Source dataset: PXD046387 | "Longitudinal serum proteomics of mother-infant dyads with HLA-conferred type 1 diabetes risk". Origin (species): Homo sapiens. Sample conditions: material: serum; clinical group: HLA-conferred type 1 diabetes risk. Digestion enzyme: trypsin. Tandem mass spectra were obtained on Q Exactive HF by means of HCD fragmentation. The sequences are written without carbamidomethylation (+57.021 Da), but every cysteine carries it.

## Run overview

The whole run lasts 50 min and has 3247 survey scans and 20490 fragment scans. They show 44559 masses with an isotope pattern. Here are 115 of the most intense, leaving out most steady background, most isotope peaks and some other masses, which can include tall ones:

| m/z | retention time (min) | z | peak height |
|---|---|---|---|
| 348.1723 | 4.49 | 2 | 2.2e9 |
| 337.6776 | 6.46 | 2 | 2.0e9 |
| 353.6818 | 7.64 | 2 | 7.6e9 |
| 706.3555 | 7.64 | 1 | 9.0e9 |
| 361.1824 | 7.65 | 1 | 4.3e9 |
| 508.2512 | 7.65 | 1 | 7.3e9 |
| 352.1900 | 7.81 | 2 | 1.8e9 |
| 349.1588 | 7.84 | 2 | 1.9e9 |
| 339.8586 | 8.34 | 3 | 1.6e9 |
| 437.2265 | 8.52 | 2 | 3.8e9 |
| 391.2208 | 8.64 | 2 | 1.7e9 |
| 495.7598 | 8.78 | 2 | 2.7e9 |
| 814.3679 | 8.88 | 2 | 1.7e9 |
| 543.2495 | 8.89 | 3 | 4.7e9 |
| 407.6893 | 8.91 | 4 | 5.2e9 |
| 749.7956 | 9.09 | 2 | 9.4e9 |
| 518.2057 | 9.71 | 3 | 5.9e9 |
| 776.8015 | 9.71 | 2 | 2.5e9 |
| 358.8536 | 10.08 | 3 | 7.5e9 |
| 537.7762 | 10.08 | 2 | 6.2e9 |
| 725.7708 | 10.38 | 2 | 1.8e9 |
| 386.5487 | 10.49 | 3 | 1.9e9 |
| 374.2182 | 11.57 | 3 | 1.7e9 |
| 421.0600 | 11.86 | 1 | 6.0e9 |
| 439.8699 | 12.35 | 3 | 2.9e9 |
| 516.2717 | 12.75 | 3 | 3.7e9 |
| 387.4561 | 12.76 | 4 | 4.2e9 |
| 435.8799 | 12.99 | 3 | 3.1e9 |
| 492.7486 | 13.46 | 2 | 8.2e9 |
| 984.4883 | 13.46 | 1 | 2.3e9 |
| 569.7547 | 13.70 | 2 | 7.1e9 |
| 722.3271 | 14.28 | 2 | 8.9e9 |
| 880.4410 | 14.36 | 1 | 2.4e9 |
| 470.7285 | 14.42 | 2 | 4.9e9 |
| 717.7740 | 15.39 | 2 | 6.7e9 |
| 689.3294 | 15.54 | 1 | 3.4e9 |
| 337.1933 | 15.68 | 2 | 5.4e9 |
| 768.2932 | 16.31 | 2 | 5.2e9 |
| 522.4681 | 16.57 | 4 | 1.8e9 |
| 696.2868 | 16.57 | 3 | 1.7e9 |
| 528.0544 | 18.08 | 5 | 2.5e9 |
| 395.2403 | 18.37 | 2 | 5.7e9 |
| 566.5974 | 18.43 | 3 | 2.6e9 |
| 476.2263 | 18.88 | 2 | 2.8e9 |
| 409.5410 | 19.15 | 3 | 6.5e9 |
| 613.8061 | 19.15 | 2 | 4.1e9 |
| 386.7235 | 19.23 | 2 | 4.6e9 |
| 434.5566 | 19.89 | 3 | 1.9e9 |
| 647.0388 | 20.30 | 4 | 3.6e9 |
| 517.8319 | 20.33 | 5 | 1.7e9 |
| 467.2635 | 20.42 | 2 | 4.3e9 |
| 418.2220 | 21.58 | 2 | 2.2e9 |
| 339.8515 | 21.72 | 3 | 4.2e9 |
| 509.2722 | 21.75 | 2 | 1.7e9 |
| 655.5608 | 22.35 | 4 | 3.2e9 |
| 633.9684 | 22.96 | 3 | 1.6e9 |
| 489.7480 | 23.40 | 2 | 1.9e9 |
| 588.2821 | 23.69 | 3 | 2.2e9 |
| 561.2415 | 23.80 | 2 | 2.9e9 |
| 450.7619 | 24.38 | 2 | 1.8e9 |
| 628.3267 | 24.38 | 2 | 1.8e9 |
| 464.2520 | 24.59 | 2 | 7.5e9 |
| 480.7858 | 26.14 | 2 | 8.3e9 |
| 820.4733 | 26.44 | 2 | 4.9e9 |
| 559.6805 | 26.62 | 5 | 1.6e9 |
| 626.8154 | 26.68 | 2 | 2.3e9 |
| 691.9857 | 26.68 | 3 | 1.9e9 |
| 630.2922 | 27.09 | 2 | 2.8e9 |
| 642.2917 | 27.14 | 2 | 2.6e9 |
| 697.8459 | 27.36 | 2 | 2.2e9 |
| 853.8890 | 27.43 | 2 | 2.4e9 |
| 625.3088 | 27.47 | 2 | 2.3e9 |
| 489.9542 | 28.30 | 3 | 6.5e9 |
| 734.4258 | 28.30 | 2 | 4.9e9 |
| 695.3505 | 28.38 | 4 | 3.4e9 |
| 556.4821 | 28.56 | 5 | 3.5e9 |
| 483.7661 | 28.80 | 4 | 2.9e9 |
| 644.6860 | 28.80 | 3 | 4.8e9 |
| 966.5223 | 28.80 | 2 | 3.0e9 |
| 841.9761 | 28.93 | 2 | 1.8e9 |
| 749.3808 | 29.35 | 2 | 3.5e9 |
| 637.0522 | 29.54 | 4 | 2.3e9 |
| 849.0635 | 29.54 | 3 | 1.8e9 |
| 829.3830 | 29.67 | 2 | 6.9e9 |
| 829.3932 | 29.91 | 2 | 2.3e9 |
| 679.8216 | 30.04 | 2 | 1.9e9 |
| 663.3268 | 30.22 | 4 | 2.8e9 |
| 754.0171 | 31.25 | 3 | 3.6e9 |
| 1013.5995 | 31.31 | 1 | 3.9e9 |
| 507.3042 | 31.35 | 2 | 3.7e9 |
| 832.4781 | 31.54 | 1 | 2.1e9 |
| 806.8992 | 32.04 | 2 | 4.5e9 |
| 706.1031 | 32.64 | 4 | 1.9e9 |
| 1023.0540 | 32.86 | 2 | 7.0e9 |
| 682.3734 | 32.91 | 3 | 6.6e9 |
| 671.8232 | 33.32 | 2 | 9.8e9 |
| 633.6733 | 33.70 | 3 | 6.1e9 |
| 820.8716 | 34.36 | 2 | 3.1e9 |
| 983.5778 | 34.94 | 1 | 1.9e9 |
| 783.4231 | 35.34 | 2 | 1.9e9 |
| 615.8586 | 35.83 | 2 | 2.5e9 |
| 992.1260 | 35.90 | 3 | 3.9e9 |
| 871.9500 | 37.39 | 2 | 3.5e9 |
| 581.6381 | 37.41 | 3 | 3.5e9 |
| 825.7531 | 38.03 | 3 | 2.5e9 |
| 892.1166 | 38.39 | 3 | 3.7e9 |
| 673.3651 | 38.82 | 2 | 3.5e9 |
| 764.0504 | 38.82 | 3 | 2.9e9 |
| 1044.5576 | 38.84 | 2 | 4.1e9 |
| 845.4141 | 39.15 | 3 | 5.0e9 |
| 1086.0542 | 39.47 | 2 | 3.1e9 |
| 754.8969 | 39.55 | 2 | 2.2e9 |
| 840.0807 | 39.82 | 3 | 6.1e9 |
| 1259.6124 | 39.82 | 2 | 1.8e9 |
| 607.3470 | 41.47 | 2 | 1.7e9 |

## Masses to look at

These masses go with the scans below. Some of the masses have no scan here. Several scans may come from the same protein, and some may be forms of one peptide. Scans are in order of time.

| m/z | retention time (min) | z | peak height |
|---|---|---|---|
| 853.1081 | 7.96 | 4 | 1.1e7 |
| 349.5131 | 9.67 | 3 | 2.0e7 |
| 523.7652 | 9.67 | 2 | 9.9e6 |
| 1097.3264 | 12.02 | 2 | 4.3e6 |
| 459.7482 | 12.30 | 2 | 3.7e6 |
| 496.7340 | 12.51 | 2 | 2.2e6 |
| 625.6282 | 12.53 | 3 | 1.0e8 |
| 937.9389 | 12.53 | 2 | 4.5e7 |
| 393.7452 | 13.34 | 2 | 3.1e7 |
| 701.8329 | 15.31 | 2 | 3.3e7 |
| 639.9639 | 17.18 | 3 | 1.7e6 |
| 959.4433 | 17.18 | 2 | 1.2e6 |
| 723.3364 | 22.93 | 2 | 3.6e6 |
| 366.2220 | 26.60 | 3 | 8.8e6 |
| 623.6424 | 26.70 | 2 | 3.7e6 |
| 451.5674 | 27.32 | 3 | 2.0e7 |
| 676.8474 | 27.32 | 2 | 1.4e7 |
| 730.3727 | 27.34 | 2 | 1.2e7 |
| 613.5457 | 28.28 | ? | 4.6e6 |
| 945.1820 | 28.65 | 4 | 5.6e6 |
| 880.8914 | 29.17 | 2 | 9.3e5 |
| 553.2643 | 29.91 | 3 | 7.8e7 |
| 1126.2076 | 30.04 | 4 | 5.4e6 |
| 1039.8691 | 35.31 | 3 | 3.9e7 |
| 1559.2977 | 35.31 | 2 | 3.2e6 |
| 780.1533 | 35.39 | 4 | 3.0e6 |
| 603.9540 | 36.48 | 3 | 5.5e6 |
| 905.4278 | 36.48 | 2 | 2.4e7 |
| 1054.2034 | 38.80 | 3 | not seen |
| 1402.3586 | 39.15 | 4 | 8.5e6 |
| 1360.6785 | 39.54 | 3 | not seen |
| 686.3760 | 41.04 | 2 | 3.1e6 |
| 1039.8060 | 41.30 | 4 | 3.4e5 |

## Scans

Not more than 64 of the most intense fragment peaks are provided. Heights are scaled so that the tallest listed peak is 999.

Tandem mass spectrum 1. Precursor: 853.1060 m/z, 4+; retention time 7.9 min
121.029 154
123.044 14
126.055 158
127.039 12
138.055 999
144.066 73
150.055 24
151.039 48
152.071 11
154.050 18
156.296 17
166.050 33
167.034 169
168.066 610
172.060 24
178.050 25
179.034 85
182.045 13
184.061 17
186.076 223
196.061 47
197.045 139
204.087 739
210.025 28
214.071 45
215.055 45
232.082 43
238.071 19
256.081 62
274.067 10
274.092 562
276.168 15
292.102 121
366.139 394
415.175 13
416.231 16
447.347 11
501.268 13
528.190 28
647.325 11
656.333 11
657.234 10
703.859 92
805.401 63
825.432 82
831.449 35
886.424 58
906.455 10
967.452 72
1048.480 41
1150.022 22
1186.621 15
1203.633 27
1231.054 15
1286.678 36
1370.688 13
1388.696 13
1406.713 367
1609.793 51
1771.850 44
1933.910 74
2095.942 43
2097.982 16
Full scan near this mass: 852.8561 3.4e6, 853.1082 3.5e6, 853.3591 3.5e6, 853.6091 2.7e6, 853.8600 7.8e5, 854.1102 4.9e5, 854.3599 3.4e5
Interpreted peaks: y2 at 276.168; b4 at 501.268; HexNAc fragment at 138.055; HexNAc fragment at 144.066; HexNAc-2H2O at 168.066; HexNAc-H2O at 186.076; HexNAc at 204.087; NeuAc-H2O at 274.092; NeuAc at 292.102; HexHexNAc at 366.139; Hex2HexNAc at 528.190; HexHexNAcNeuAc at 657.234; Y1++ at 703.859; Y2++ at 805.401; Y3++ at 886.424; Y4++ at 967.452; Y5++ at 1048.480; Y0 at 1203.633; Y1 at 1406.713; Y2 at 1609.793; Y3 at 1771.850; Y4 at 1933.910; Y5 at 2095.942
ID: KKEDALN(HexNAc4Hex5NeuAc2)ETR picked at isotope +1 (strong, 90%)
From: Clusterin (CLU, P10909)

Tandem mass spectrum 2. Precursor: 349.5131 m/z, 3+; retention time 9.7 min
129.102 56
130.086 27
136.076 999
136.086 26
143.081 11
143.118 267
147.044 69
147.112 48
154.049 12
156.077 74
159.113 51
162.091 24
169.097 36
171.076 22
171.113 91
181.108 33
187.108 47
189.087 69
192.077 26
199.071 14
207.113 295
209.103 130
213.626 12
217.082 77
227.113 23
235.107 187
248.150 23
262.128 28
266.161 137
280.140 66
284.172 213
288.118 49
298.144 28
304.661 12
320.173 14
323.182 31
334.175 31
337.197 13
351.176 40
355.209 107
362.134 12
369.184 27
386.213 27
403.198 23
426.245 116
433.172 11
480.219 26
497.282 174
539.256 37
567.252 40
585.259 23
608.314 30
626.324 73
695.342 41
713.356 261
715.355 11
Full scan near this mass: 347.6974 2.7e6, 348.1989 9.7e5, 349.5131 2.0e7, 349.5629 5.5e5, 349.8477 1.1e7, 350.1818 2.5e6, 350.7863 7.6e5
Interpreted peaks: y1 at 147.112; y2 at 284.172; y3 at 355.209; y4 at 426.245; y4++ at 213.626; y5 at 497.282; y6 at 626.324; y7 at 713.356; b2 at 235.107; b3 at 334.175; y1-H2O at 129.102; y1-NH3 at 130.086; y2-H2O at 266.161; y3-H2O at 337.197; y6-H2O at 608.314; y6-H2O++ at 304.661; y7-H2O at 695.342; b4-H2O at 403.198; a2 at 207.113; AA internal at 143.081; AV-CO internal at 143.118; VS-CO internal at 159.113; VS-H2O internal at 169.097; AV internal at 171.113; AH-CO internal at 181.108; VS internal at 187.108; SE-CO internal at 189.087; SE-H2O internal at 199.071; AH internal at 209.103; SE internal at 217.082; AAH internal at 280.140; SEA internal at 288.118; AAAH internal at 351.176; immonium Y at 136.076
ID: YAVSEAAAHK (very strong, 99%)
From: Ficolin-3 (FCN3, O75636)

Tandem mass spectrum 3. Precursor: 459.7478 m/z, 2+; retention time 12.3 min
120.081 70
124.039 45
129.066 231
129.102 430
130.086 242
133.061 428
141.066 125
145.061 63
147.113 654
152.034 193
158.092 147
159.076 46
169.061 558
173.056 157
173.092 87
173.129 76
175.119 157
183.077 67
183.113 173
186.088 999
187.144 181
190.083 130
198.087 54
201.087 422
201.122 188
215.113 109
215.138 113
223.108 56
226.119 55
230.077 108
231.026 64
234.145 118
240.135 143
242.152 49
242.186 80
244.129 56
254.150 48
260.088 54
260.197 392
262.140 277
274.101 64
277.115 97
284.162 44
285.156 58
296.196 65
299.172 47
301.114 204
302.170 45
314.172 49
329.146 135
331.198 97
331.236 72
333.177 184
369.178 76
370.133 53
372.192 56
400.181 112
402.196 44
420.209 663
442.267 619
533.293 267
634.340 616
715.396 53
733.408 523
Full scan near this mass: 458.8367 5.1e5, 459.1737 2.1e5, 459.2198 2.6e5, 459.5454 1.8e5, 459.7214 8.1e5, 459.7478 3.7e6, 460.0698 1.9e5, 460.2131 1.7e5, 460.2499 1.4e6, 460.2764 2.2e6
Interpreted peaks: y1 at 147.113; y2 at 262.140; y3 at 333.177; y4 at 420.209; y5 at 533.293; y6 at 634.340; y7 at 733.408; b2 at 186.088; b3 at 285.156; y1-H2O at 129.102; y1-NH3 at 130.086; y2-H2O at 244.129; y4-H2O at 402.196; y7-H2O at 715.396; b2-NH3 at 169.061; b4-NH3 at 369.178; a2 at 158.092; SA-H2O internal at 141.066; SA internal at 159.076; VT-CO internal at 173.129; VT-H2O internal at 183.113; TI-CO internal at 187.144; VT internal at 201.122; TI internal at 215.138; SAD internal at 274.101; TIS-H2O internal at 284.162; TIS internal at 302.170; QVTI internal at 442.267
ID: GQVTISADK (very strong, 99%)
From: Immunoglobulin heavy variable 5-51 (IGHV5-51, A0A0C4DH38)

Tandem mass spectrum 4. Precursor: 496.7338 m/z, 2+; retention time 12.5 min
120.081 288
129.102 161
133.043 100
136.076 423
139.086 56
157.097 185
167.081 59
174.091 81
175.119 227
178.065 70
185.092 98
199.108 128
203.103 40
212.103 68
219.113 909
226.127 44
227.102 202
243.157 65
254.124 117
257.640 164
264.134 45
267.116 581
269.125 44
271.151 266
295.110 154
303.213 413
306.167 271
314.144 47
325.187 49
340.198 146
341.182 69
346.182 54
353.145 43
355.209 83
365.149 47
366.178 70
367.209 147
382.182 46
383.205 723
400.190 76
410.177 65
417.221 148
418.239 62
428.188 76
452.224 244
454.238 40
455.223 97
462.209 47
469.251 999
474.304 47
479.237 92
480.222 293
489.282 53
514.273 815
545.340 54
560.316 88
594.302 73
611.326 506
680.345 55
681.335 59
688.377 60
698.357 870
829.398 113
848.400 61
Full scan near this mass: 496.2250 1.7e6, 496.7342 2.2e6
Interpreted peaks: y1 at 175.119; y3 at 346.182; y4 at 417.221; y5 at 514.273; y5++ at 257.640; y6 at 611.326; y6++ at 306.167; y7 at 698.357; y8 at 829.398; b2 at 295.110; y2-H2O at 271.151; y4-NH3 at 400.190; y6-NH3 at 594.302; y7-H2O at 680.345; y7-NH3 at 681.335; a2 at 267.116; immonium Y at 136.076
ID: YMSPPAGNR (very strong, 99%)
From: Cadherin-5 (CDH5, P33151)

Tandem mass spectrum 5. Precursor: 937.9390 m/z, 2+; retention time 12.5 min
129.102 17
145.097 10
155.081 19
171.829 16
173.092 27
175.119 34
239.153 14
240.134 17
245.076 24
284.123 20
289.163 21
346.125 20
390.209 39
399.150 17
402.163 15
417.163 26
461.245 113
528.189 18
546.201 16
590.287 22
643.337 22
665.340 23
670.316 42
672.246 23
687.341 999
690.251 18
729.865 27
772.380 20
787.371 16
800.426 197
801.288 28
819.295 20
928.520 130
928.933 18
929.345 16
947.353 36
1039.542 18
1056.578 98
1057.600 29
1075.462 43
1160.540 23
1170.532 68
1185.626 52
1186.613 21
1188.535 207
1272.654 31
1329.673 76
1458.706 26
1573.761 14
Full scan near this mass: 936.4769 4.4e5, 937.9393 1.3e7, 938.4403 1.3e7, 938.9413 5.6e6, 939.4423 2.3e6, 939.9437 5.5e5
Interpreted peaks: y1 at 175.119; y2 at 289.163; y3 at 390.209; y4 at 461.245; y5 at 590.287; y6 at 687.341; y7 at 800.426; y8 at 928.520; y9 at 1056.578; y10 at 1185.626; y11 at 1272.654; y12 at 1329.673; y12++ at 665.340; y13 at 1458.706; y13++ at 729.865; y14 at 1573.761; y14++ at 787.371; b2 at 173.092; b4 at 417.163; b5 at 546.201; b7 at 690.251; b8 at 819.295; b9 at 947.353; b10 at 1075.462; b11 at 1188.535; y6-NH3 at 670.316; y9-NH3 at 1039.542; b2-H2O at 155.081; b3-H2O at 284.123; b4-H2O at 399.150; b5-H2O at 528.189; b7-H2O at 672.246; b8-H2O at 801.288; b9-H2O at 929.345; b11-H2O at 1170.532; a2 at 145.097; a11 at 1160.540; prec-H2O++ at 928.933; ED internal at 245.076; TED internal at 346.125; GSEQ internal at 402.163
ID: ATEDEGSEQKIPEATNR (very strong, 99%)
From: Antithrombin-III (SERPINC1, P01008)

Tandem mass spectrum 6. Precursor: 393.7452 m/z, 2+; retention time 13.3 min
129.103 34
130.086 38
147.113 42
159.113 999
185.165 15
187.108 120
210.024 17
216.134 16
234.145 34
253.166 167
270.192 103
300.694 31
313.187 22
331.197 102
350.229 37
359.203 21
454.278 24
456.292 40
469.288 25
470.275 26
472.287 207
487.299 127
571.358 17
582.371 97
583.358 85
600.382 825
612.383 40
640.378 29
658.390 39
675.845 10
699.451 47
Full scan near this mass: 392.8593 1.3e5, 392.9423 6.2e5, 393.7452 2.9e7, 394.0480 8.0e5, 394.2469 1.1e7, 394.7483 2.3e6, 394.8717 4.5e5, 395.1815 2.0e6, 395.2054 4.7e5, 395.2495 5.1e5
Interpreted peaks: y1 at 147.113; y2 at 234.145; y3 at 331.197; y4 at 487.299; y5 at 600.382; y5++ at 300.694; y6 at 699.451; y6++ at 350.229; b2 at 187.108; b4 at 456.292; b6 at 640.378; y1-H2O at 129.103; y1-NH3 at 130.086; y2-H2O at 216.134; y3-H2O at 313.187; y4-H2O at 469.288; y4-NH3 at 470.275; y5-H2O at 582.371; y5-NH3 at 583.358; a2 at 159.113; a6 at 612.383; IR internal at 270.192; IRPS internal at 454.278
ID: SVIRPSK (very strong, 99%)
From: Complement factor B (CFB, P00751)

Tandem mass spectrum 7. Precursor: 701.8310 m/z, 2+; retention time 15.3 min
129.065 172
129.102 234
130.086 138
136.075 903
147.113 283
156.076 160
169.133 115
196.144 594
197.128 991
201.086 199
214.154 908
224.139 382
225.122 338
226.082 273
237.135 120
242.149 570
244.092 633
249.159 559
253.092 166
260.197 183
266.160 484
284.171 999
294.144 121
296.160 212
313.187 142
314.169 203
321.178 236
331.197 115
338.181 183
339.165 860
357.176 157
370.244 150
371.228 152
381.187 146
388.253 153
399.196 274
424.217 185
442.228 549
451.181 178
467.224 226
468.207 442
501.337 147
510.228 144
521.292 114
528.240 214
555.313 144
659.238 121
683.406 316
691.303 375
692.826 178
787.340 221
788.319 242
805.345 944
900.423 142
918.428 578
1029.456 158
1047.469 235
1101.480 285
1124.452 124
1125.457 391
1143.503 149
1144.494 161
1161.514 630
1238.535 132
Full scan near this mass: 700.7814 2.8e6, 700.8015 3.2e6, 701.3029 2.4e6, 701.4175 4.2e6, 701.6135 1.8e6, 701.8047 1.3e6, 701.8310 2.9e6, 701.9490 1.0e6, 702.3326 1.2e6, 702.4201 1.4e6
Interpreted peaks: y1 at 147.113; y2 at 284.171; y3 at 399.196; y4 at 528.240; y5 at 691.303; y6 at 805.345; y7 at 918.428; y8 at 1047.469; y9 at 1161.514; b2 at 242.149; y1-H2O at 129.102; y1-NH3 at 130.086; y2-H2O at 266.160; y3-H2O at 381.187; y4-H2O at 510.228; y6-H2O at 787.340; y6-NH3 at 788.319; y7-H2O at 900.423; y8-H2O at 1029.456; y9-H2O at 1143.503; y9-NH3 at 1144.494; b2-H2O at 224.139; b2-NH3 at 225.122; b3-H2O at 338.181; b3-NH3 at 339.165; b4-H2O at 467.224; b4-NH3 at 468.207; b9-H2O at 1101.480; b10-H2O at 1238.535; a2 at 214.154; prec-H2O++ at 692.826; NE-H2O internal at 226.082; NE internal at 244.092; DH internal at 253.092; LNE internal at 357.176; immonium Y at 136.075
ID: QLNEINYEDHK (very strong, 99%)
From: Complement factor B (CFB, P00751)

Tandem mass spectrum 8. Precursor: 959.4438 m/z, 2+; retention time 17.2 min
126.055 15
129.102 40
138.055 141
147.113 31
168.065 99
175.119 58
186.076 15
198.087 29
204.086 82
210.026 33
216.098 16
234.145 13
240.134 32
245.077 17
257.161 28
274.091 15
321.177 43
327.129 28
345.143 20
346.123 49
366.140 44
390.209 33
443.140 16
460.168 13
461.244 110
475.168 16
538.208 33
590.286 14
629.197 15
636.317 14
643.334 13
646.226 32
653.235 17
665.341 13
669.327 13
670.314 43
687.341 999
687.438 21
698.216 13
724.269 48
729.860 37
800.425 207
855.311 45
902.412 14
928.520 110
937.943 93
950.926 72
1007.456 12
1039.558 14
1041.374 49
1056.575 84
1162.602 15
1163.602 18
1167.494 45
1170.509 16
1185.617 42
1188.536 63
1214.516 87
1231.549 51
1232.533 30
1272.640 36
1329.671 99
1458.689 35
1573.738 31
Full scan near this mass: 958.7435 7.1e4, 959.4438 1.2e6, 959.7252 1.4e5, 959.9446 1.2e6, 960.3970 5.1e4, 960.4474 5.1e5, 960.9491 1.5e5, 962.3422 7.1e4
Compared with scan 5, the neutral mass is about 43.01 Da heavier. Shared peaks include that scan's y8, y9, y10, y11, y12, y12++, y13++ and y14. Moved by the same mass: that scan's b2 to 216.098, b4 to 460.168, b11 to 1231.549.
Interpreted peaks: y1 at 175.119; y3 at 390.209; y4 at 461.244; y5 at 590.286; y6 at 687.341; y7 at 800.425; y8 at 928.520; y9 at 1056.575; y10 at 1185.617; y11 at 1272.640; y12 at 1329.671; y12++ at 665.341; y13++ at 729.860; y14 at 1573.738; y16++ at 902.412; b2 at 216.098; b3 at 345.143; b4 at 460.168; b6 at 646.226; b11 at 1231.549; y6-H2O at 669.327; y6-NH3 at 670.314; y9-NH3 at 1039.558; b2-H2O at 198.087; b3-H2O at 327.129; b11-NH3 at 1214.516; prec-NH3++ at 950.926; ED internal at 245.077; QK internal at 257.161; TED internal at 346.123; TEDE internal at 475.168
ID: (carb)-ATEDEGSEQKIPEATNR (strong, 85%) or another sequence or form (very weak, 15%)
From: Antithrombin-III (SERPINC1, P01008)

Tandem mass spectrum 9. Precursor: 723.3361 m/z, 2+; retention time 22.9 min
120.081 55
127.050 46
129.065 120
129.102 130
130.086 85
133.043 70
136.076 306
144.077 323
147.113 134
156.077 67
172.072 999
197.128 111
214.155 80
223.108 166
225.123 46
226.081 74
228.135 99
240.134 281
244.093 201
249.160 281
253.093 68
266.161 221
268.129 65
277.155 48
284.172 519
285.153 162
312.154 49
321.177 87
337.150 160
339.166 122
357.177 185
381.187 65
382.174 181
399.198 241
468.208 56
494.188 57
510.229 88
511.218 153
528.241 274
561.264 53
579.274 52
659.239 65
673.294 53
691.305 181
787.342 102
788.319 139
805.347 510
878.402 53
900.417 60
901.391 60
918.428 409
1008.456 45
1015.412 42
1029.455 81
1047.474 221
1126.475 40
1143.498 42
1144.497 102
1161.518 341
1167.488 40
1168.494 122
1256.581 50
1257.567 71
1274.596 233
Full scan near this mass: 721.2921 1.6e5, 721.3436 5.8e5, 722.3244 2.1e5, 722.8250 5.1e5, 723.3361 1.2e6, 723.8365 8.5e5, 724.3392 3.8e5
Relative to scan 7, this peptide measures about 43.01 Da heavier. The peaks in common include that scan's y1, y2, y5, y6 and y9. Shifted by that mass: that scan's b2 to 285.153.
Interpreted peaks: y1 at 147.113; y2 at 284.172; y5 at 691.305; y6 at 805.347; y9 at 1161.518; y10 at 1274.596; b1 at 172.072; b2 at 285.153; b3 at 399.198; b4 at 528.241; b7 at 918.428; b8 at 1047.474; y1-H2O at 129.102; y1-NH3 at 130.086; y2-H2O at 266.161; y5-H2O at 673.294; y5-H2O++ at 337.150; y6-H2O at 787.342; y6-NH3 at 788.319; y9-H2O at 1143.498; y10-H2O at 1256.581; y10-NH3 at 1257.567; b2-NH3 at 268.129; b3-H2O at 381.187; b3-NH3 at 382.174; b4-H2O at 510.229; b4-NH3 at 511.218; b7-H2O at 900.417; b8-H2O at 1029.455; b9-H2O at 1144.497; a1 at 144.077; NE-H2O internal at 226.081; LN internal at 228.135; NE internal at 244.093; DH internal at 253.093; LNE-H2O internal at 339.166; LNE internal at 357.177; immonium Y at 136.076
ID: (carb)-QLNEINYEDHK (strong, 90%)
From: Complement factor B (CFB, P00751)

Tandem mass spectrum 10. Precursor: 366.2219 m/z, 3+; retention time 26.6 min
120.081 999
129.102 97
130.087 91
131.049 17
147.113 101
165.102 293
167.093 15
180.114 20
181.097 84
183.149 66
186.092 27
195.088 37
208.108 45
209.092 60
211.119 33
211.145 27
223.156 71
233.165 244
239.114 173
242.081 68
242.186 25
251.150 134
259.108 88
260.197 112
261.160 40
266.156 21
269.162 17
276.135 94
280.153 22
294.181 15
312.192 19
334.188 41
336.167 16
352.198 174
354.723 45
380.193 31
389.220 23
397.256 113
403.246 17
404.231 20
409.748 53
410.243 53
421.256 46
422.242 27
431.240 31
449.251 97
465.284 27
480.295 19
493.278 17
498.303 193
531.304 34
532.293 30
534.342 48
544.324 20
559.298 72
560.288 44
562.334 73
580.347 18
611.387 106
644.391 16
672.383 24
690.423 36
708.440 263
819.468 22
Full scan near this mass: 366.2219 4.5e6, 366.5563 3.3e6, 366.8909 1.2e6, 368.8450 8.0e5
Interpreted peaks: y1 at 147.113; y2 at 260.197; y3 at 397.256; y4 at 498.303; y5 at 611.387; y6 at 708.440; y6++ at 354.723; b2 at 261.160; b3 at 389.220; y1-H2O at 129.102; y1-NH3 at 130.087; y2-H2O at 242.186; y4-H2O at 480.295; y6-H2O at 690.423; y7-NH3 at 819.468; y7-H2O++ at 409.748; y7-NH3++ at 410.243; a2 at 233.165; PL-CO internal at 183.149; TH-CO internal at 211.119; PL internal at 211.145; HL-CO internal at 223.156; TH internal at 239.114; HL internal at 251.150; FQ internal at 276.135; PLT-H2O internal at 294.181; PLT internal at 312.192; LTH-H2O internal at 334.188; LTH internal at 352.198; PLTH internal at 449.251; LTHL internal at 465.284; PLTHL internal at 562.334; immonium F at 120.081
ID: LFQPLTHLK (very strong, 99%)
From: Carboxypeptidase N subunit 2 (CPN2, P22792)

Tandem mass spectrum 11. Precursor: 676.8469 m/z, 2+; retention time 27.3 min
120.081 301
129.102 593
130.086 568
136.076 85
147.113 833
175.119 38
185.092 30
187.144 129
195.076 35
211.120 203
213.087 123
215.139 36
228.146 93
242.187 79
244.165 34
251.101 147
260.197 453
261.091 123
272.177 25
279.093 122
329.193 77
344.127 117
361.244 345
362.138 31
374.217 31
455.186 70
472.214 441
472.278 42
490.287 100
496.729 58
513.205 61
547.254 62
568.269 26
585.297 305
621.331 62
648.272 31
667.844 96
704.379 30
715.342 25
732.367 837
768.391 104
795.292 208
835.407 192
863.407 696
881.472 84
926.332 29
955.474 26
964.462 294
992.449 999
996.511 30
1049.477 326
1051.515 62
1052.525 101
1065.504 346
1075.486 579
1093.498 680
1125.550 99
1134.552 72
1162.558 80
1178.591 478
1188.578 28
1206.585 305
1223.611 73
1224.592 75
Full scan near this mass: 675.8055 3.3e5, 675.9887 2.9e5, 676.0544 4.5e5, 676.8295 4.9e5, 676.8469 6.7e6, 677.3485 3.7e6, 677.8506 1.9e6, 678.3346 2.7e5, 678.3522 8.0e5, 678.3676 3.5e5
Interpreted peaks: y1 at 147.113; y2 at 260.197; y3 at 361.244; y4 at 490.287; y5 at 621.331; y6 at 768.391; y7 at 881.472; y8 at 996.511; y9 at 1125.550; b2 at 228.146; b4 at 472.214; b5 at 585.297; b6 at 732.367; b7 at 863.407; b8 at 992.449; b8++ at 496.729; b9 at 1093.498; b9++ at 547.254; b10 at 1206.585; y1-H2O at 129.102; y1-NH3 at 130.086; y2-H2O at 242.187; y4-H2O at 472.278; b2-NH3 at 211.120; b4-NH3 at 455.186; b5-NH3 at 568.269; b6-NH3 at 715.342; b9-H2O at 1075.486; b10-H2O at 1188.578; a3 at 329.193; a7 at 835.407; a8 at 964.462; a9 at 1065.504; a10 at 1178.591; prec-H2O++ at 667.844; TL-CO internal at 187.144; TL internal at 215.139; ME internal at 261.091; MET-H2O internal at 344.127; MET internal at 362.138; immonium F at 120.081
ID: AREDIFMETLK (very strong, 99%)
From: Zinc-alpha-2-glycoprotein (AZGP1, P25311)

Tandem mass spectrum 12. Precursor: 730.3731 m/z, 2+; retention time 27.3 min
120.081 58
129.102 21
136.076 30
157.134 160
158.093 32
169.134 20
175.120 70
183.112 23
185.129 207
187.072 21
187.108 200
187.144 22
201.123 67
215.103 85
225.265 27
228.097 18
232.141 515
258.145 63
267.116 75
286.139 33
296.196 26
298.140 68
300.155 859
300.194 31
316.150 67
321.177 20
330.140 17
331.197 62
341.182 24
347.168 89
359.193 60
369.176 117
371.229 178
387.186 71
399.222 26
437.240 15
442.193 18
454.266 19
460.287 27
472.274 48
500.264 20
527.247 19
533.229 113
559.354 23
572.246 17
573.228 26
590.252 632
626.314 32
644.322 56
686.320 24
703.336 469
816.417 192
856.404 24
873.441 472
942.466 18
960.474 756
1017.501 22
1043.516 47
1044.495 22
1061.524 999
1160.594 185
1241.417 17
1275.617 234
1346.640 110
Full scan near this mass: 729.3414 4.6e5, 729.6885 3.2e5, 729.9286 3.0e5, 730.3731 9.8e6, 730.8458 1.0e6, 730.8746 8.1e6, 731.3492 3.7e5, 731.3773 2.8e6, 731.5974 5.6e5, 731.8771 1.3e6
Interpreted peaks: y1 at 175.120; y2 at 232.141; y3 at 347.168; y5 at 533.229; y6 at 590.252; y7 at 703.336; y8 at 816.417; y9 at 873.441; y10 at 960.474; y11 at 1061.524; y12 at 1160.594; y13 at 1275.617; y14 at 1346.640; b2 at 185.129; b3 at 300.155; b4 at 399.222; b5 at 500.264; b7 at 644.322; y1-NH3 at 158.093; y3-NH3 at 330.140; y6-H2O at 572.246; y6-NH3 at 573.228; y7-NH3 at 686.320; y9-NH3 at 856.404; y10-H2O at 942.466; y11-H2O at 1043.516; y11-NH3 at 1044.495; b7-H2O at 626.314; a2 at 157.134; a4 at 371.229; a5 at 472.274; VT-H2O internal at 183.112; AD internal at 187.072; DV-CO internal at 187.108; VT internal at 201.123; DV internal at 215.103; SGL internal at 258.145; ADV internal at 286.139; DVT-H2O internal at 298.140; DVT internal at 316.150; TSGL internal at 359.193; ADVT internal at 387.186
ID: IADVTSGLIGGEDGR (very strong, 99%)
From: Phosphatidylinositol-glycan-specific phospholipase D (GPLD1, P80108)

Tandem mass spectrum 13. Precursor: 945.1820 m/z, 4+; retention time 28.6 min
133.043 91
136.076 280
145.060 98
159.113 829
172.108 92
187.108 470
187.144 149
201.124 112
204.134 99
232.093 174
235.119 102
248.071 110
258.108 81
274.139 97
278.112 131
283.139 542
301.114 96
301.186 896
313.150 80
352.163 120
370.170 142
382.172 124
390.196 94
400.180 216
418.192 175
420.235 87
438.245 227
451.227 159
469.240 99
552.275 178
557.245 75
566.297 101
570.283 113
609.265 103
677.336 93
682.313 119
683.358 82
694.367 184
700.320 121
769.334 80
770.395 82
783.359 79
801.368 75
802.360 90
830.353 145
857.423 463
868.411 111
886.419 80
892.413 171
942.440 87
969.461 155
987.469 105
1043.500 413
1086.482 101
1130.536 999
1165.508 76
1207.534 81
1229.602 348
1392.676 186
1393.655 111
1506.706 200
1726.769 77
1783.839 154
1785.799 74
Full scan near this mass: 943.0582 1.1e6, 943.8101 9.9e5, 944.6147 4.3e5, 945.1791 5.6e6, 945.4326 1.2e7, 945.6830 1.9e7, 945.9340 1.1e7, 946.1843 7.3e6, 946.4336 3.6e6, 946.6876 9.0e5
Interpreted peaks: y2 at 204.134; y3 at 301.186; y4 at 438.245; y5 at 566.297; y6 at 694.367; y7 at 857.423; y8 at 1043.500; y9 at 1130.536; y10 at 1229.602; y11 at 1392.676; y12 at 1506.706; y14 at 1726.769; y15 at 1783.839; y15++ at 892.413; y19++ at 1086.482; y21++ at 1165.508; b2 at 187.108; b3 at 274.139; b5 at 418.192; b8 at 700.320; b10 at 886.419; b11 at 987.469; y4-H2O at 420.235; y6-NH3 at 677.336; y22-NH3++ at 1207.534; b4-H2O at 313.150; b5-H2O at 400.180; b8-H2O at 682.313; b9-H2O at 769.334; b10-H2O at 868.411; b11-H2O at 969.461; a2 at 159.113; a5 at 390.196; SG internal at 145.060; VT internal at 201.124; SGS internal at 232.093; HP internal at 235.119; SC internal at 248.071; YN internal at 278.112; PGQ internal at 283.139; SPGQ internal at 370.170; PGQSV internal at 469.240; YQQH internal at 557.245; PGQSVT internal at 570.283; immonium C(cam) at 133.043; immonium Y at 136.076
ID: SVSGSPGQSVTISCTGTSSDVGGYNYVSWYQQHPGK (very strong, 99%)
From: Immunoglobulin lambda variable 2-11 (IGLV2-11, P01706)

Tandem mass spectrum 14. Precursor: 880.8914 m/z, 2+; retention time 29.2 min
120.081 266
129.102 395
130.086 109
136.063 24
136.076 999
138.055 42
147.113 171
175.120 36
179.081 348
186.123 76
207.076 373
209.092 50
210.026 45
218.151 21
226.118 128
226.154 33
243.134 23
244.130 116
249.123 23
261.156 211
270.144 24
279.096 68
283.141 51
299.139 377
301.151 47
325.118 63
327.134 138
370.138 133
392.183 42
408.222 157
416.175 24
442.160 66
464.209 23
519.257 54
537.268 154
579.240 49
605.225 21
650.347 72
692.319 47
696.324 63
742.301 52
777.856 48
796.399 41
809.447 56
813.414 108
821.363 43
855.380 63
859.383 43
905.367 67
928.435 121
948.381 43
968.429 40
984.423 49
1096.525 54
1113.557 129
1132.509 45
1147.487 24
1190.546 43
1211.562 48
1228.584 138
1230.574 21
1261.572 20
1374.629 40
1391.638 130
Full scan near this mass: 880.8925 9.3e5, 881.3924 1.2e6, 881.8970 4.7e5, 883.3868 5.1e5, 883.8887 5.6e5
Interpreted peaks: y1 at 147.113; y2 at 261.156; y3 at 408.222; y4 at 537.268; y5 at 650.347; y6 at 813.414; y7 at 928.435; y9 at 1113.557; y10 at 1228.584; y11 at 1391.638; y11++ at 696.324; y12++ at 777.856; b1 at 207.076; b2 at 370.138; b7 at 948.381; y1-H2O at 129.102; y1-NH3 at 130.086; y2-NH3 at 244.130; y4-H2O at 519.257; y9-NH3 at 1096.525; y10-NH3 at 1211.562; y11-NH3 at 1374.629; b11-NH3++ at 742.301; a1 at 179.081; GK internal at 186.123; IE internal at 243.134; YD internal at 279.096; YY-CO internal at 299.139; DGK internal at 301.151; YY internal at 327.134; DYI internal at 392.183; DGKD internal at 416.175; YYD internal at 442.160; YDGK internal at 464.209; immonium F at 120.081; immonium Y at 136.076
ID: (carb)-YYYDGKDYIEFNK (strong, 90%)
From: Zinc-alpha-2-glycoprotein (AZGP1, P25311)

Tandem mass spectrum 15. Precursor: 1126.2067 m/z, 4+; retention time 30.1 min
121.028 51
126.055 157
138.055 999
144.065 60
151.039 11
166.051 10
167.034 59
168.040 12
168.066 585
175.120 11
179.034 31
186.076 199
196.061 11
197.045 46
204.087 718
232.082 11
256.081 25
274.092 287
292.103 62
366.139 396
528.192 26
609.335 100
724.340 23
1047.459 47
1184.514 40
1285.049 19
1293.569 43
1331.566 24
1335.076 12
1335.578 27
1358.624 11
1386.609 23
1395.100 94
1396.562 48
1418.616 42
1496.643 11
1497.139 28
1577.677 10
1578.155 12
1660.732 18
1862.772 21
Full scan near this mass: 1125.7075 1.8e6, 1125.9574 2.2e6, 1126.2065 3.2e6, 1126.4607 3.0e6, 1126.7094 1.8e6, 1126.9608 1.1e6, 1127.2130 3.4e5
Interpreted peaks: y1 at 175.120; y5 at 609.335; y8 at 1047.459; y9 at 1184.514; y10 at 1331.566; y11 at 1418.616; y13 at 1660.732; b6 at 724.340; b15 at 1862.772; HexNAc fragment at 138.055; HexNAc fragment at 144.065; HexNAc-2H2O at 168.066; HexNAc-H2O at 186.076; HexNAc at 204.087; NeuAc-H2O at 274.092; NeuAc at 292.103; HexHexNAc at 366.139; Hex2HexNAc at 528.192; Y0++ at 1293.569; Y1++ at 1395.100; Y2++ at 1496.643; Y3++ at 1577.677; Y2++ M+1 at 1497.139
ID: SPYYN(HexNAc4Hex5NeuAc1)VSDEISFHCYDGYTLR picked at isotope +2 (strong, 90%)
From: Complement factor B (CFB, P00751)

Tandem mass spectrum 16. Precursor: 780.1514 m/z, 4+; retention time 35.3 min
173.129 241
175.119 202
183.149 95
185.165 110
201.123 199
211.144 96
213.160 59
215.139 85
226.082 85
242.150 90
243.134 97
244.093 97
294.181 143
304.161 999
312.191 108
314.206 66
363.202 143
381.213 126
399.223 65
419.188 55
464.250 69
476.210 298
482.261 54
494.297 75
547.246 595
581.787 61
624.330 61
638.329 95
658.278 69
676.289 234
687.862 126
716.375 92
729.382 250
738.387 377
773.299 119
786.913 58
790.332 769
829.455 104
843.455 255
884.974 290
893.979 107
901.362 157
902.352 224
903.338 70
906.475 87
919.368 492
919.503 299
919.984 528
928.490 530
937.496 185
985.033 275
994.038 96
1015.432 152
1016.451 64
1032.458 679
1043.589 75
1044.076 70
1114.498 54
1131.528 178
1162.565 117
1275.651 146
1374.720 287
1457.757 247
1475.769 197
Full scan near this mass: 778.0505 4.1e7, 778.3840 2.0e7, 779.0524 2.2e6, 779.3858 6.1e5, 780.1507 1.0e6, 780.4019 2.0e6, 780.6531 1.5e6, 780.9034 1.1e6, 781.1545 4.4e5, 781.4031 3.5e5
Interpreted peaks: y1 at 175.119; y2 at 304.161; y3 at 419.188; y4 at 476.210; y5 at 547.246; y6 at 676.289; y7 at 790.332; y8 at 919.368; y9 at 1032.458; y10 at 1131.528; b2 at 201.123; b3 at 314.206; b10 at 1162.565; b10++ at 581.787; b11 at 1275.651; b11++ at 638.329; b12 at 1374.720; b12++ at 687.862; b13 at 1475.769; b13++ at 738.387; b14++ at 786.913; b15++ at 843.455; b16++ at 893.979; b17++ at 937.496; b18++ at 994.038; y6-H2O at 658.278; y7-NH3 at 773.299; y8-H2O at 901.362; y8-NH3 at 902.352; y9-NH3 at 1015.432; y10-NH3 at 1114.498; b13-H2O at 1457.757; b13-H2O++ at 729.382; b16-H2O++ at 884.974; b17-H2O++ at 928.490; b18-H2O++ at 985.033; a2 at 173.129; PL-CO internal at 183.149; IV-CO internal at 185.165; PL internal at 211.144; IV internal at 213.160; LT internal at 215.139; EN-H2O internal at 226.082; LQ internal at 242.150; IE internal at 243.134; EN internal at 244.093; TPL-H2O internal at 294.181; TPL internal at 312.191; PLTS internal at 399.223
ID: SILQMSLDHHIVTPLTSLVIENEAGDER (very strong, 99%)
From: Inter-alpha-trypsin inhibitor heavy chain H2 (ITIH2, P19823)

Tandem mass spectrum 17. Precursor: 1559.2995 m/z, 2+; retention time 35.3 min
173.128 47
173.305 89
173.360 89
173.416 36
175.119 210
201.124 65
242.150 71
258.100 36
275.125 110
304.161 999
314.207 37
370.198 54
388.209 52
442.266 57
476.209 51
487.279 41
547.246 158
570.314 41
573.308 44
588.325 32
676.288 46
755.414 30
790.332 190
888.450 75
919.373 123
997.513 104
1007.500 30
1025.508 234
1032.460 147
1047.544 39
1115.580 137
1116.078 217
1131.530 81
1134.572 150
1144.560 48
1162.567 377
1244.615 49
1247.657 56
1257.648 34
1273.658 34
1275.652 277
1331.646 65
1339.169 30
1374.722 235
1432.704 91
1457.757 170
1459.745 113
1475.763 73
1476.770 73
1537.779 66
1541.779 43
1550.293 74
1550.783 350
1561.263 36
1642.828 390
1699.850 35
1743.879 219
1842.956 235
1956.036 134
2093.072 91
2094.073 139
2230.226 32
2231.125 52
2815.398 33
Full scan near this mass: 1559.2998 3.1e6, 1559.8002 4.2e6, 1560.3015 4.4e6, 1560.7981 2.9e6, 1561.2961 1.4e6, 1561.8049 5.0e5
Same neutral mass as scan 16, in a different charge state and at about the same time. Recurring here: that scan's y2, y4, y5, y6, y7, y8, y9 and y10.
Interpreted peaks: y1 at 175.119; y2 at 304.161; y4 at 476.209; y5 at 547.246; y6 at 676.288; y7 at 790.332; y8 at 919.373; y9 at 1032.460; y10 at 1131.530; y11 at 1244.615; y12 at 1331.646; y13 at 1432.704; y15 at 1642.828; y16 at 1743.879; y17 at 1842.956; y18 at 1956.036; y19 at 2093.072; y20++ at 1115.580; b2 at 201.124; b3 at 314.207; b4 at 442.266; b5 at 573.308; b8 at 888.450; b9 at 1025.508; b10 at 1162.567; b11 at 1275.652; b12 at 1374.722; b13 at 1475.763; b7-H2O at 755.414; b9-H2O at 1007.500; b10-H2O at 1144.560; b11-H2O at 1257.648; b13-H2O at 1457.757; a2 at 173.128; a9 at 997.513; a10 at 1134.572; a11 at 1247.657; prec-H2O++ at 1550.293; prec-NH3++ at 1550.783; LQ internal at 242.150; HH internal at 275.125; HHI internal at 388.209; HHIV internal at 487.279; y20++ M+1 at 1116.078; b13 M+1 at 1476.770; y19 M+1 at 2094.073
ID: SILQMSLDHHIVTPLTSLVIENEAGDER (very strong, 99%)
From: Inter-alpha-trypsin inhibitor heavy chain H2 (ITIH2, P19823)

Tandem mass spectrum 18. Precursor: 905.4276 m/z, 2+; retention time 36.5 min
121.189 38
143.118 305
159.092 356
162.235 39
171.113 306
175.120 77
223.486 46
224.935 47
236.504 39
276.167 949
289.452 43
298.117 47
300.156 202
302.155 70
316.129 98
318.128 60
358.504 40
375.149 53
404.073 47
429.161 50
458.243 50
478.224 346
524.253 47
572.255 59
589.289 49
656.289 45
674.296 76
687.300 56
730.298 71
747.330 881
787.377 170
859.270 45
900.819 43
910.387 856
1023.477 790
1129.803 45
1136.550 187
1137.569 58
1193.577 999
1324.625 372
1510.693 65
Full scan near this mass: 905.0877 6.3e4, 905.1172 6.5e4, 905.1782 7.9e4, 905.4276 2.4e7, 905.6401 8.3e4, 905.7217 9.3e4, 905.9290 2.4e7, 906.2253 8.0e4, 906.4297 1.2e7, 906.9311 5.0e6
Interpreted peaks: y1 at 175.120; y2 at 276.167; y4 at 478.224; y7 at 747.330; y8 at 910.387; y9 at 1023.477; y10 at 1136.550; y11 at 1193.577; y12 at 1324.625; y13 at 1510.693; b2 at 171.113; b3 at 300.156; b6 at 674.296; b7 at 787.377; y7-NH3 at 730.298; b6-H2O at 656.289; a2 at 143.118; EW-H2O internal at 298.117; MGI internal at 302.155; EW internal at 316.129; WM internal at 318.128; WMG internal at 375.149; immonium W at 159.092
ID: GLEWMGIIYPGDSDTR (very strong, 99%)
From: Immunoglobulin heavy variable 5-51 (IGHV5-51, A0A0C4DH38)

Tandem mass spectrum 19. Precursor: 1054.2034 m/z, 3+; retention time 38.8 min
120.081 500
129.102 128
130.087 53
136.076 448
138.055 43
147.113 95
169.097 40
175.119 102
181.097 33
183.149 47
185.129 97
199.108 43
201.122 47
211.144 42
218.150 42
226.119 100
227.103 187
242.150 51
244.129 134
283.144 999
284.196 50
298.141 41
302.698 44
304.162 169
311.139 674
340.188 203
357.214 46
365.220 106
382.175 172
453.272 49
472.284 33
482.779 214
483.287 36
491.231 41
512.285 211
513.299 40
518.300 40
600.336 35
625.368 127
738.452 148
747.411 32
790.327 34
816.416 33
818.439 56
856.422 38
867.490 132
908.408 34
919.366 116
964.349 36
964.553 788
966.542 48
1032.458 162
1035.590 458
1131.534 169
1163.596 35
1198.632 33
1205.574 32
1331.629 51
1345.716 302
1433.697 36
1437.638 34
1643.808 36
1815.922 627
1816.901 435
Interpreted peaks: y1 at 175.119; y2 at 304.162; y7 at 790.327; y9 at 1032.458; y10 at 1131.534; b2 at 244.129; b3 at 357.214; b10 at 1205.574; b2-H2O at 226.119
ID: (carb)-SILQMSLDHHIVTPLTSLVIENEAGDER (very weak, 30%) or another sequence or form (moderate, 70%)
From: Inter-alpha-trypsin inhibitor heavy chain H2 (ITIH2, P19823), if the peptide is right

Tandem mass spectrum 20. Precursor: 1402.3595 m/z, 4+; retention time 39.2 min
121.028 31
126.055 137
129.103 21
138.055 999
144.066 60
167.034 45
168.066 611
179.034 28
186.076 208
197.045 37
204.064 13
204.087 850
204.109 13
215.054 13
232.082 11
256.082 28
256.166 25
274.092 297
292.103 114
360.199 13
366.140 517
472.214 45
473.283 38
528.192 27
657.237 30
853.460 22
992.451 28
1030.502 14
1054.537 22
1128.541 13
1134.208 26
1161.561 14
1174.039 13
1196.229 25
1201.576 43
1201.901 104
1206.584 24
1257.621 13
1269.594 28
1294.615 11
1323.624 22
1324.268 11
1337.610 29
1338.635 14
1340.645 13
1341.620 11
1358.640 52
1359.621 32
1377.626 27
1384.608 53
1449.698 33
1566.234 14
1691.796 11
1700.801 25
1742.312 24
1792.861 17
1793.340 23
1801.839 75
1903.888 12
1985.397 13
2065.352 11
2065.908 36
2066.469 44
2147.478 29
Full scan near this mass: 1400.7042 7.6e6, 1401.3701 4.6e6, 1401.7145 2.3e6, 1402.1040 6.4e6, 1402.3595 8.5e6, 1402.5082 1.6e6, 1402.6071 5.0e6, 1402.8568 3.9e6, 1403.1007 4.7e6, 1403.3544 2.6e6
Interpreted peaks: -
ID: no peptide assigned

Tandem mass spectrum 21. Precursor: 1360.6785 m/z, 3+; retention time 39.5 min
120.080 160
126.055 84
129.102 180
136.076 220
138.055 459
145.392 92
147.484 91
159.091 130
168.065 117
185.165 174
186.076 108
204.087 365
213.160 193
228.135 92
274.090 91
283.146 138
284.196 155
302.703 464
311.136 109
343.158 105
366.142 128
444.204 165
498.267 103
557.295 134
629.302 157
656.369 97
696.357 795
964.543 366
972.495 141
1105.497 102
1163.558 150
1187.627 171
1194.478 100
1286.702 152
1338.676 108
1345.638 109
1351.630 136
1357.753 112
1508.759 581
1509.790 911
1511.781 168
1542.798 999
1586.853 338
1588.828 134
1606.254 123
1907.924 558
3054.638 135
Interpreted peaks: y6 at 696.357; y8 at 972.495; y10 at 1187.627; y11 at 1286.702; y12 at 1357.753; y27++ at 1606.254; b2 at 213.160; b5 at 557.295; b6 at 656.369; y1-H2O at 129.102; y3-H2O++ at 159.091; b33-NH3++ at 1907.924; a2 at 185.165; LAV internal at 284.196; immonium F at 120.080; immonium Y at 136.076
ID: VITENVIVDCSHIQFLEMYGEMLAVSKLYPTYSTK picked at isotope +1 (strong, 90%)
From: Phosphatidylinositol-glycan-specific phospholipase D (GPLD1, P80108)

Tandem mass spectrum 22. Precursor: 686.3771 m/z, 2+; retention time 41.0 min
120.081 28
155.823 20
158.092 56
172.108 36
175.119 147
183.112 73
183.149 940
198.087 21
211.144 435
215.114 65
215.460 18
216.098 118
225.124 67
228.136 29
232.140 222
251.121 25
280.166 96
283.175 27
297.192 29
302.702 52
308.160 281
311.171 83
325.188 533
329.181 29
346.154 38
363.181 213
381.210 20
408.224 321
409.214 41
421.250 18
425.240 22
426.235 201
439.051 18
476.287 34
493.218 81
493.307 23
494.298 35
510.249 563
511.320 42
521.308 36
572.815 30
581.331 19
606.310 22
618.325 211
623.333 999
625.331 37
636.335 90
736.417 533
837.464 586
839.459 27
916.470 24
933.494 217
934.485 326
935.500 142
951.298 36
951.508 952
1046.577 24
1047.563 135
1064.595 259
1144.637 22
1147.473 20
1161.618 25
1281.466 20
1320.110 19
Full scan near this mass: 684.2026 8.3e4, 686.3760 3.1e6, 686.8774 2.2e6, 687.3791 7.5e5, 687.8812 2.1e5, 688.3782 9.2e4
Interpreted peaks: y1 at 175.119; y2 at 232.140; y3 at 363.181; y4 at 510.249; y5 at 623.333; y6 at 736.417; y7 at 837.464; y8 at 951.508; y9 at 1064.595; y10++ at 581.331; b3 at 308.160; b6 at 636.335; y1-NH3 at 158.092; y2-NH3 at 215.114; y3-NH3 at 346.154; y4-NH3 at 493.218; y5-NH3 at 606.310; y8-H2O at 933.494; y8-NH3 at 934.485; y9-H2O at 1046.577; y9-NH3 at 1047.563; y10-NH3++ at 572.815; b6-H2O at 618.325; a2 at 183.112; a3 at 280.166; PL-CO internal at 183.149; NT-H2O internal at 198.087; PL internal at 211.144; NT internal at 216.098; LN internal at 228.136; LNT-H2O internal at 311.171; PLN internal at 325.188; LNT internal at 329.181; PLNT internal at 426.235; immonium F at 120.081
ID: (pyro)-EVPLNTIIFMGR (moderate, 75%) or another sequence or form (very weak, 25%)
From: Antithrombin-III (SERPINC1, P01008), if the peptide is right

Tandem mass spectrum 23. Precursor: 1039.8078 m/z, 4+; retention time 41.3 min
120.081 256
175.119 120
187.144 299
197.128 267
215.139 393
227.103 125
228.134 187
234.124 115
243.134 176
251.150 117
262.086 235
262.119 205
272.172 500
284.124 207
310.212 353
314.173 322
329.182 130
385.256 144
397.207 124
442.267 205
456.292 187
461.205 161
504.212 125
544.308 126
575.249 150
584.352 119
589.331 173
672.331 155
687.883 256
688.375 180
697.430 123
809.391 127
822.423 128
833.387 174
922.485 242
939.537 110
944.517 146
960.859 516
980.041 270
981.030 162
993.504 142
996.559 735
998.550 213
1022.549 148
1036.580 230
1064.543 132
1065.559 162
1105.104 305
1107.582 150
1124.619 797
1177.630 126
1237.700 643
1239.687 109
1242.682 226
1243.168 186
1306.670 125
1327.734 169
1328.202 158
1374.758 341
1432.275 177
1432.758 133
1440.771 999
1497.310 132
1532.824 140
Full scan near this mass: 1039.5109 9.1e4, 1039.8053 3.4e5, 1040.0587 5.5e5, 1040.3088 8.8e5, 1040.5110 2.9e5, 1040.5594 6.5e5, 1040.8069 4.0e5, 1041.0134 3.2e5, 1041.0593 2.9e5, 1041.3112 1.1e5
Interpreted peaks: y1 at 175.119; y2 at 272.172; y3 at 385.256; y4 at 456.292; y5 at 584.352; y6 at 697.430; y8 at 939.537; y9 at 996.559; y10 at 1124.619; y11 at 1237.700; y12 at 1374.758; y12++ at 687.883; y17++ at 944.517; y18++ at 980.041; y19++ at 1036.580; y20++ at 1105.104; y22++ at 1242.682; y24++ at 1327.734; y26++ at 1440.771; y26+++ at 960.859; y27++ at 1497.310; y27+++ at 998.550; y28++ at 1532.824; b2 at 215.139; b4 at 442.267; b5 at 589.331; y10-NH3 at 1107.582; y26-NH3++ at 1432.275; b2-H2O at 197.128; b3-H2O at 310.212; b7-NH3 at 833.387; a2 at 187.144; PE internal at 227.103; LN internal at 228.134; NF-CO internal at 234.124; LE internal at 243.134; HL internal at 251.150; NM(ox) internal at 262.086; NF internal at 262.119; PEG internal at 284.124; LEA internal at 314.173; TLN internal at 329.182; LPEG internal at 397.207; M(ox)LEA internal at 461.205; NM(ox)LE internal at 504.212; PEGLFQ internal at 672.331; immonium F at 120.081
ID: LTLNFNM(ox)LEALPEGLFQHLAALESLHLQGNQLQALPR (very strong, 99%)
From: Carboxypeptidase N subunit 2 (CPN2, P22792)

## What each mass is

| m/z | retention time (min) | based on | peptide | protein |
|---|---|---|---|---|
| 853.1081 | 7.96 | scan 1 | KKEDALN(HexNAc4Hex5NeuAc2)ETR picked at isotope +1 | CLU |
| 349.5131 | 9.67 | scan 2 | YAVSEAAAHK | FCN3 |
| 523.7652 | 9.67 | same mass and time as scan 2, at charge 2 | YAVSEAAAHK | FCN3 |
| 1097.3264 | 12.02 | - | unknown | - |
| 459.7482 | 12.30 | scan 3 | GQVTISADK | IGHV5-51 |
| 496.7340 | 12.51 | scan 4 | YMSPPAGNR | CDH5 |
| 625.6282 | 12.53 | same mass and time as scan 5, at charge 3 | ATEDEGSEQKIPEATNR | SERPINC1 |
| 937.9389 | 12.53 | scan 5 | ATEDEGSEQKIPEATNR | SERPINC1 |
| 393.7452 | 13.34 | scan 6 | SVIRPSK | CFB |
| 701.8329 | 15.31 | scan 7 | QLNEINYEDHK | CFB |
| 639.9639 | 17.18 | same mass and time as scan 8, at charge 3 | (carb)-ATEDEGSEQKIPEATNR | SERPINC1 |
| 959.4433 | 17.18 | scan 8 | (carb)-ATEDEGSEQKIPEATNR | SERPINC1 |
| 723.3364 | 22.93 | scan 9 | (carb)-QLNEINYEDHK | CFB |
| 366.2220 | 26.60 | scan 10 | LFQPLTHLK | CPN2 |
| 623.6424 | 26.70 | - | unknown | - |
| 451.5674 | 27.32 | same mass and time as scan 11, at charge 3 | AREDIFMETLK | AZGP1 |
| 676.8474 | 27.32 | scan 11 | AREDIFMETLK | AZGP1 |
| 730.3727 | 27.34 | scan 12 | IADVTSGLIGGEDGR | GPLD1 |
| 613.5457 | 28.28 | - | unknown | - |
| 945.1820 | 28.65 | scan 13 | SVSGSPGQSVTISCTGTSSDVGGYNYVSWYQQHPGK | IGLV2-11 |
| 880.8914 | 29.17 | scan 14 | (carb)-YYYDGKDYIEFNK | AZGP1 |
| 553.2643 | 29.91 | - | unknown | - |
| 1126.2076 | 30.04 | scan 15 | SPYYN(HexNAc4Hex5NeuAc1)VSDEISFHCYDGYTLR picked at isotope +2 | CFB |
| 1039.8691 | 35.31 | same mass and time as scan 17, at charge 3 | SILQMSLDHHIVTPLTSLVIENEAGDER | ITIH2 |
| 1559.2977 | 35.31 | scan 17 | SILQMSLDHHIVTPLTSLVIENEAGDER | ITIH2 |
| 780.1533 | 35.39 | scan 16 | SILQMSLDHHIVTPLTSLVIENEAGDER | ITIH2 |
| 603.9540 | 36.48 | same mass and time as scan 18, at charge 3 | GLEWMGIIYPGDSDTR | IGHV5-51 |
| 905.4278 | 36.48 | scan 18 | GLEWMGIIYPGDSDTR | IGHV5-51 |
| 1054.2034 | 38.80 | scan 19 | (carb)-SILQMSLDHHIVTPLTSLVIENEAGDER (only a guess) | ITIH2, if the peptide is right |
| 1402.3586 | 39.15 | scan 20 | unknown | - |
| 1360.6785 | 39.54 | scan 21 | VITENVIVDCSHIQFLEMYGEMLAVSKLYPTYSTK picked at isotope +1 | GPLD1 |
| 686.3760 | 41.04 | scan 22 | (pyro)-EVPLNTIIFMGR (uncertain) | SERPINC1, if the peptide is right |
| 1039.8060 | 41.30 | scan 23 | LTLNFNM(ox)LEALPEGLFQHLAALESLHLQGNQLQALPR | CPN2 |

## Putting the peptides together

- Scans 3 and 18: 2 peptides of Immunoglobulin heavy variable 5-51 (IGHV5-51, A0A0C4DH38). These scans cover residues 63-78 and 85-93 of its 117 residues.
- Scans 6, 7, 9 and 15: 3 peptides of Complement factor B (CFB, P00751). These scans cover residues 118-138, 338-348 and 500-506 of its 764 residues.
- Scans 10 and 23: 2 peptides of Carboxypeptidase N subunit 2 (CPN2, P22792). These scans cover residues 126-162 and 164-172 of its 545 residues.
- Scans 11 and 14: 2 peptides of Zinc-alpha-2-glycoprotein (AZGP1, P25311). These scans cover residues 92-102 and 137-149 of its 298 residues.
- Scans 12 and 21: 2 peptides of Phosphatidylinositol-glycan-specific phospholipase D (GPLD1, P80108). These scans cover residues 201-235 and 743-757 of its 840 residues.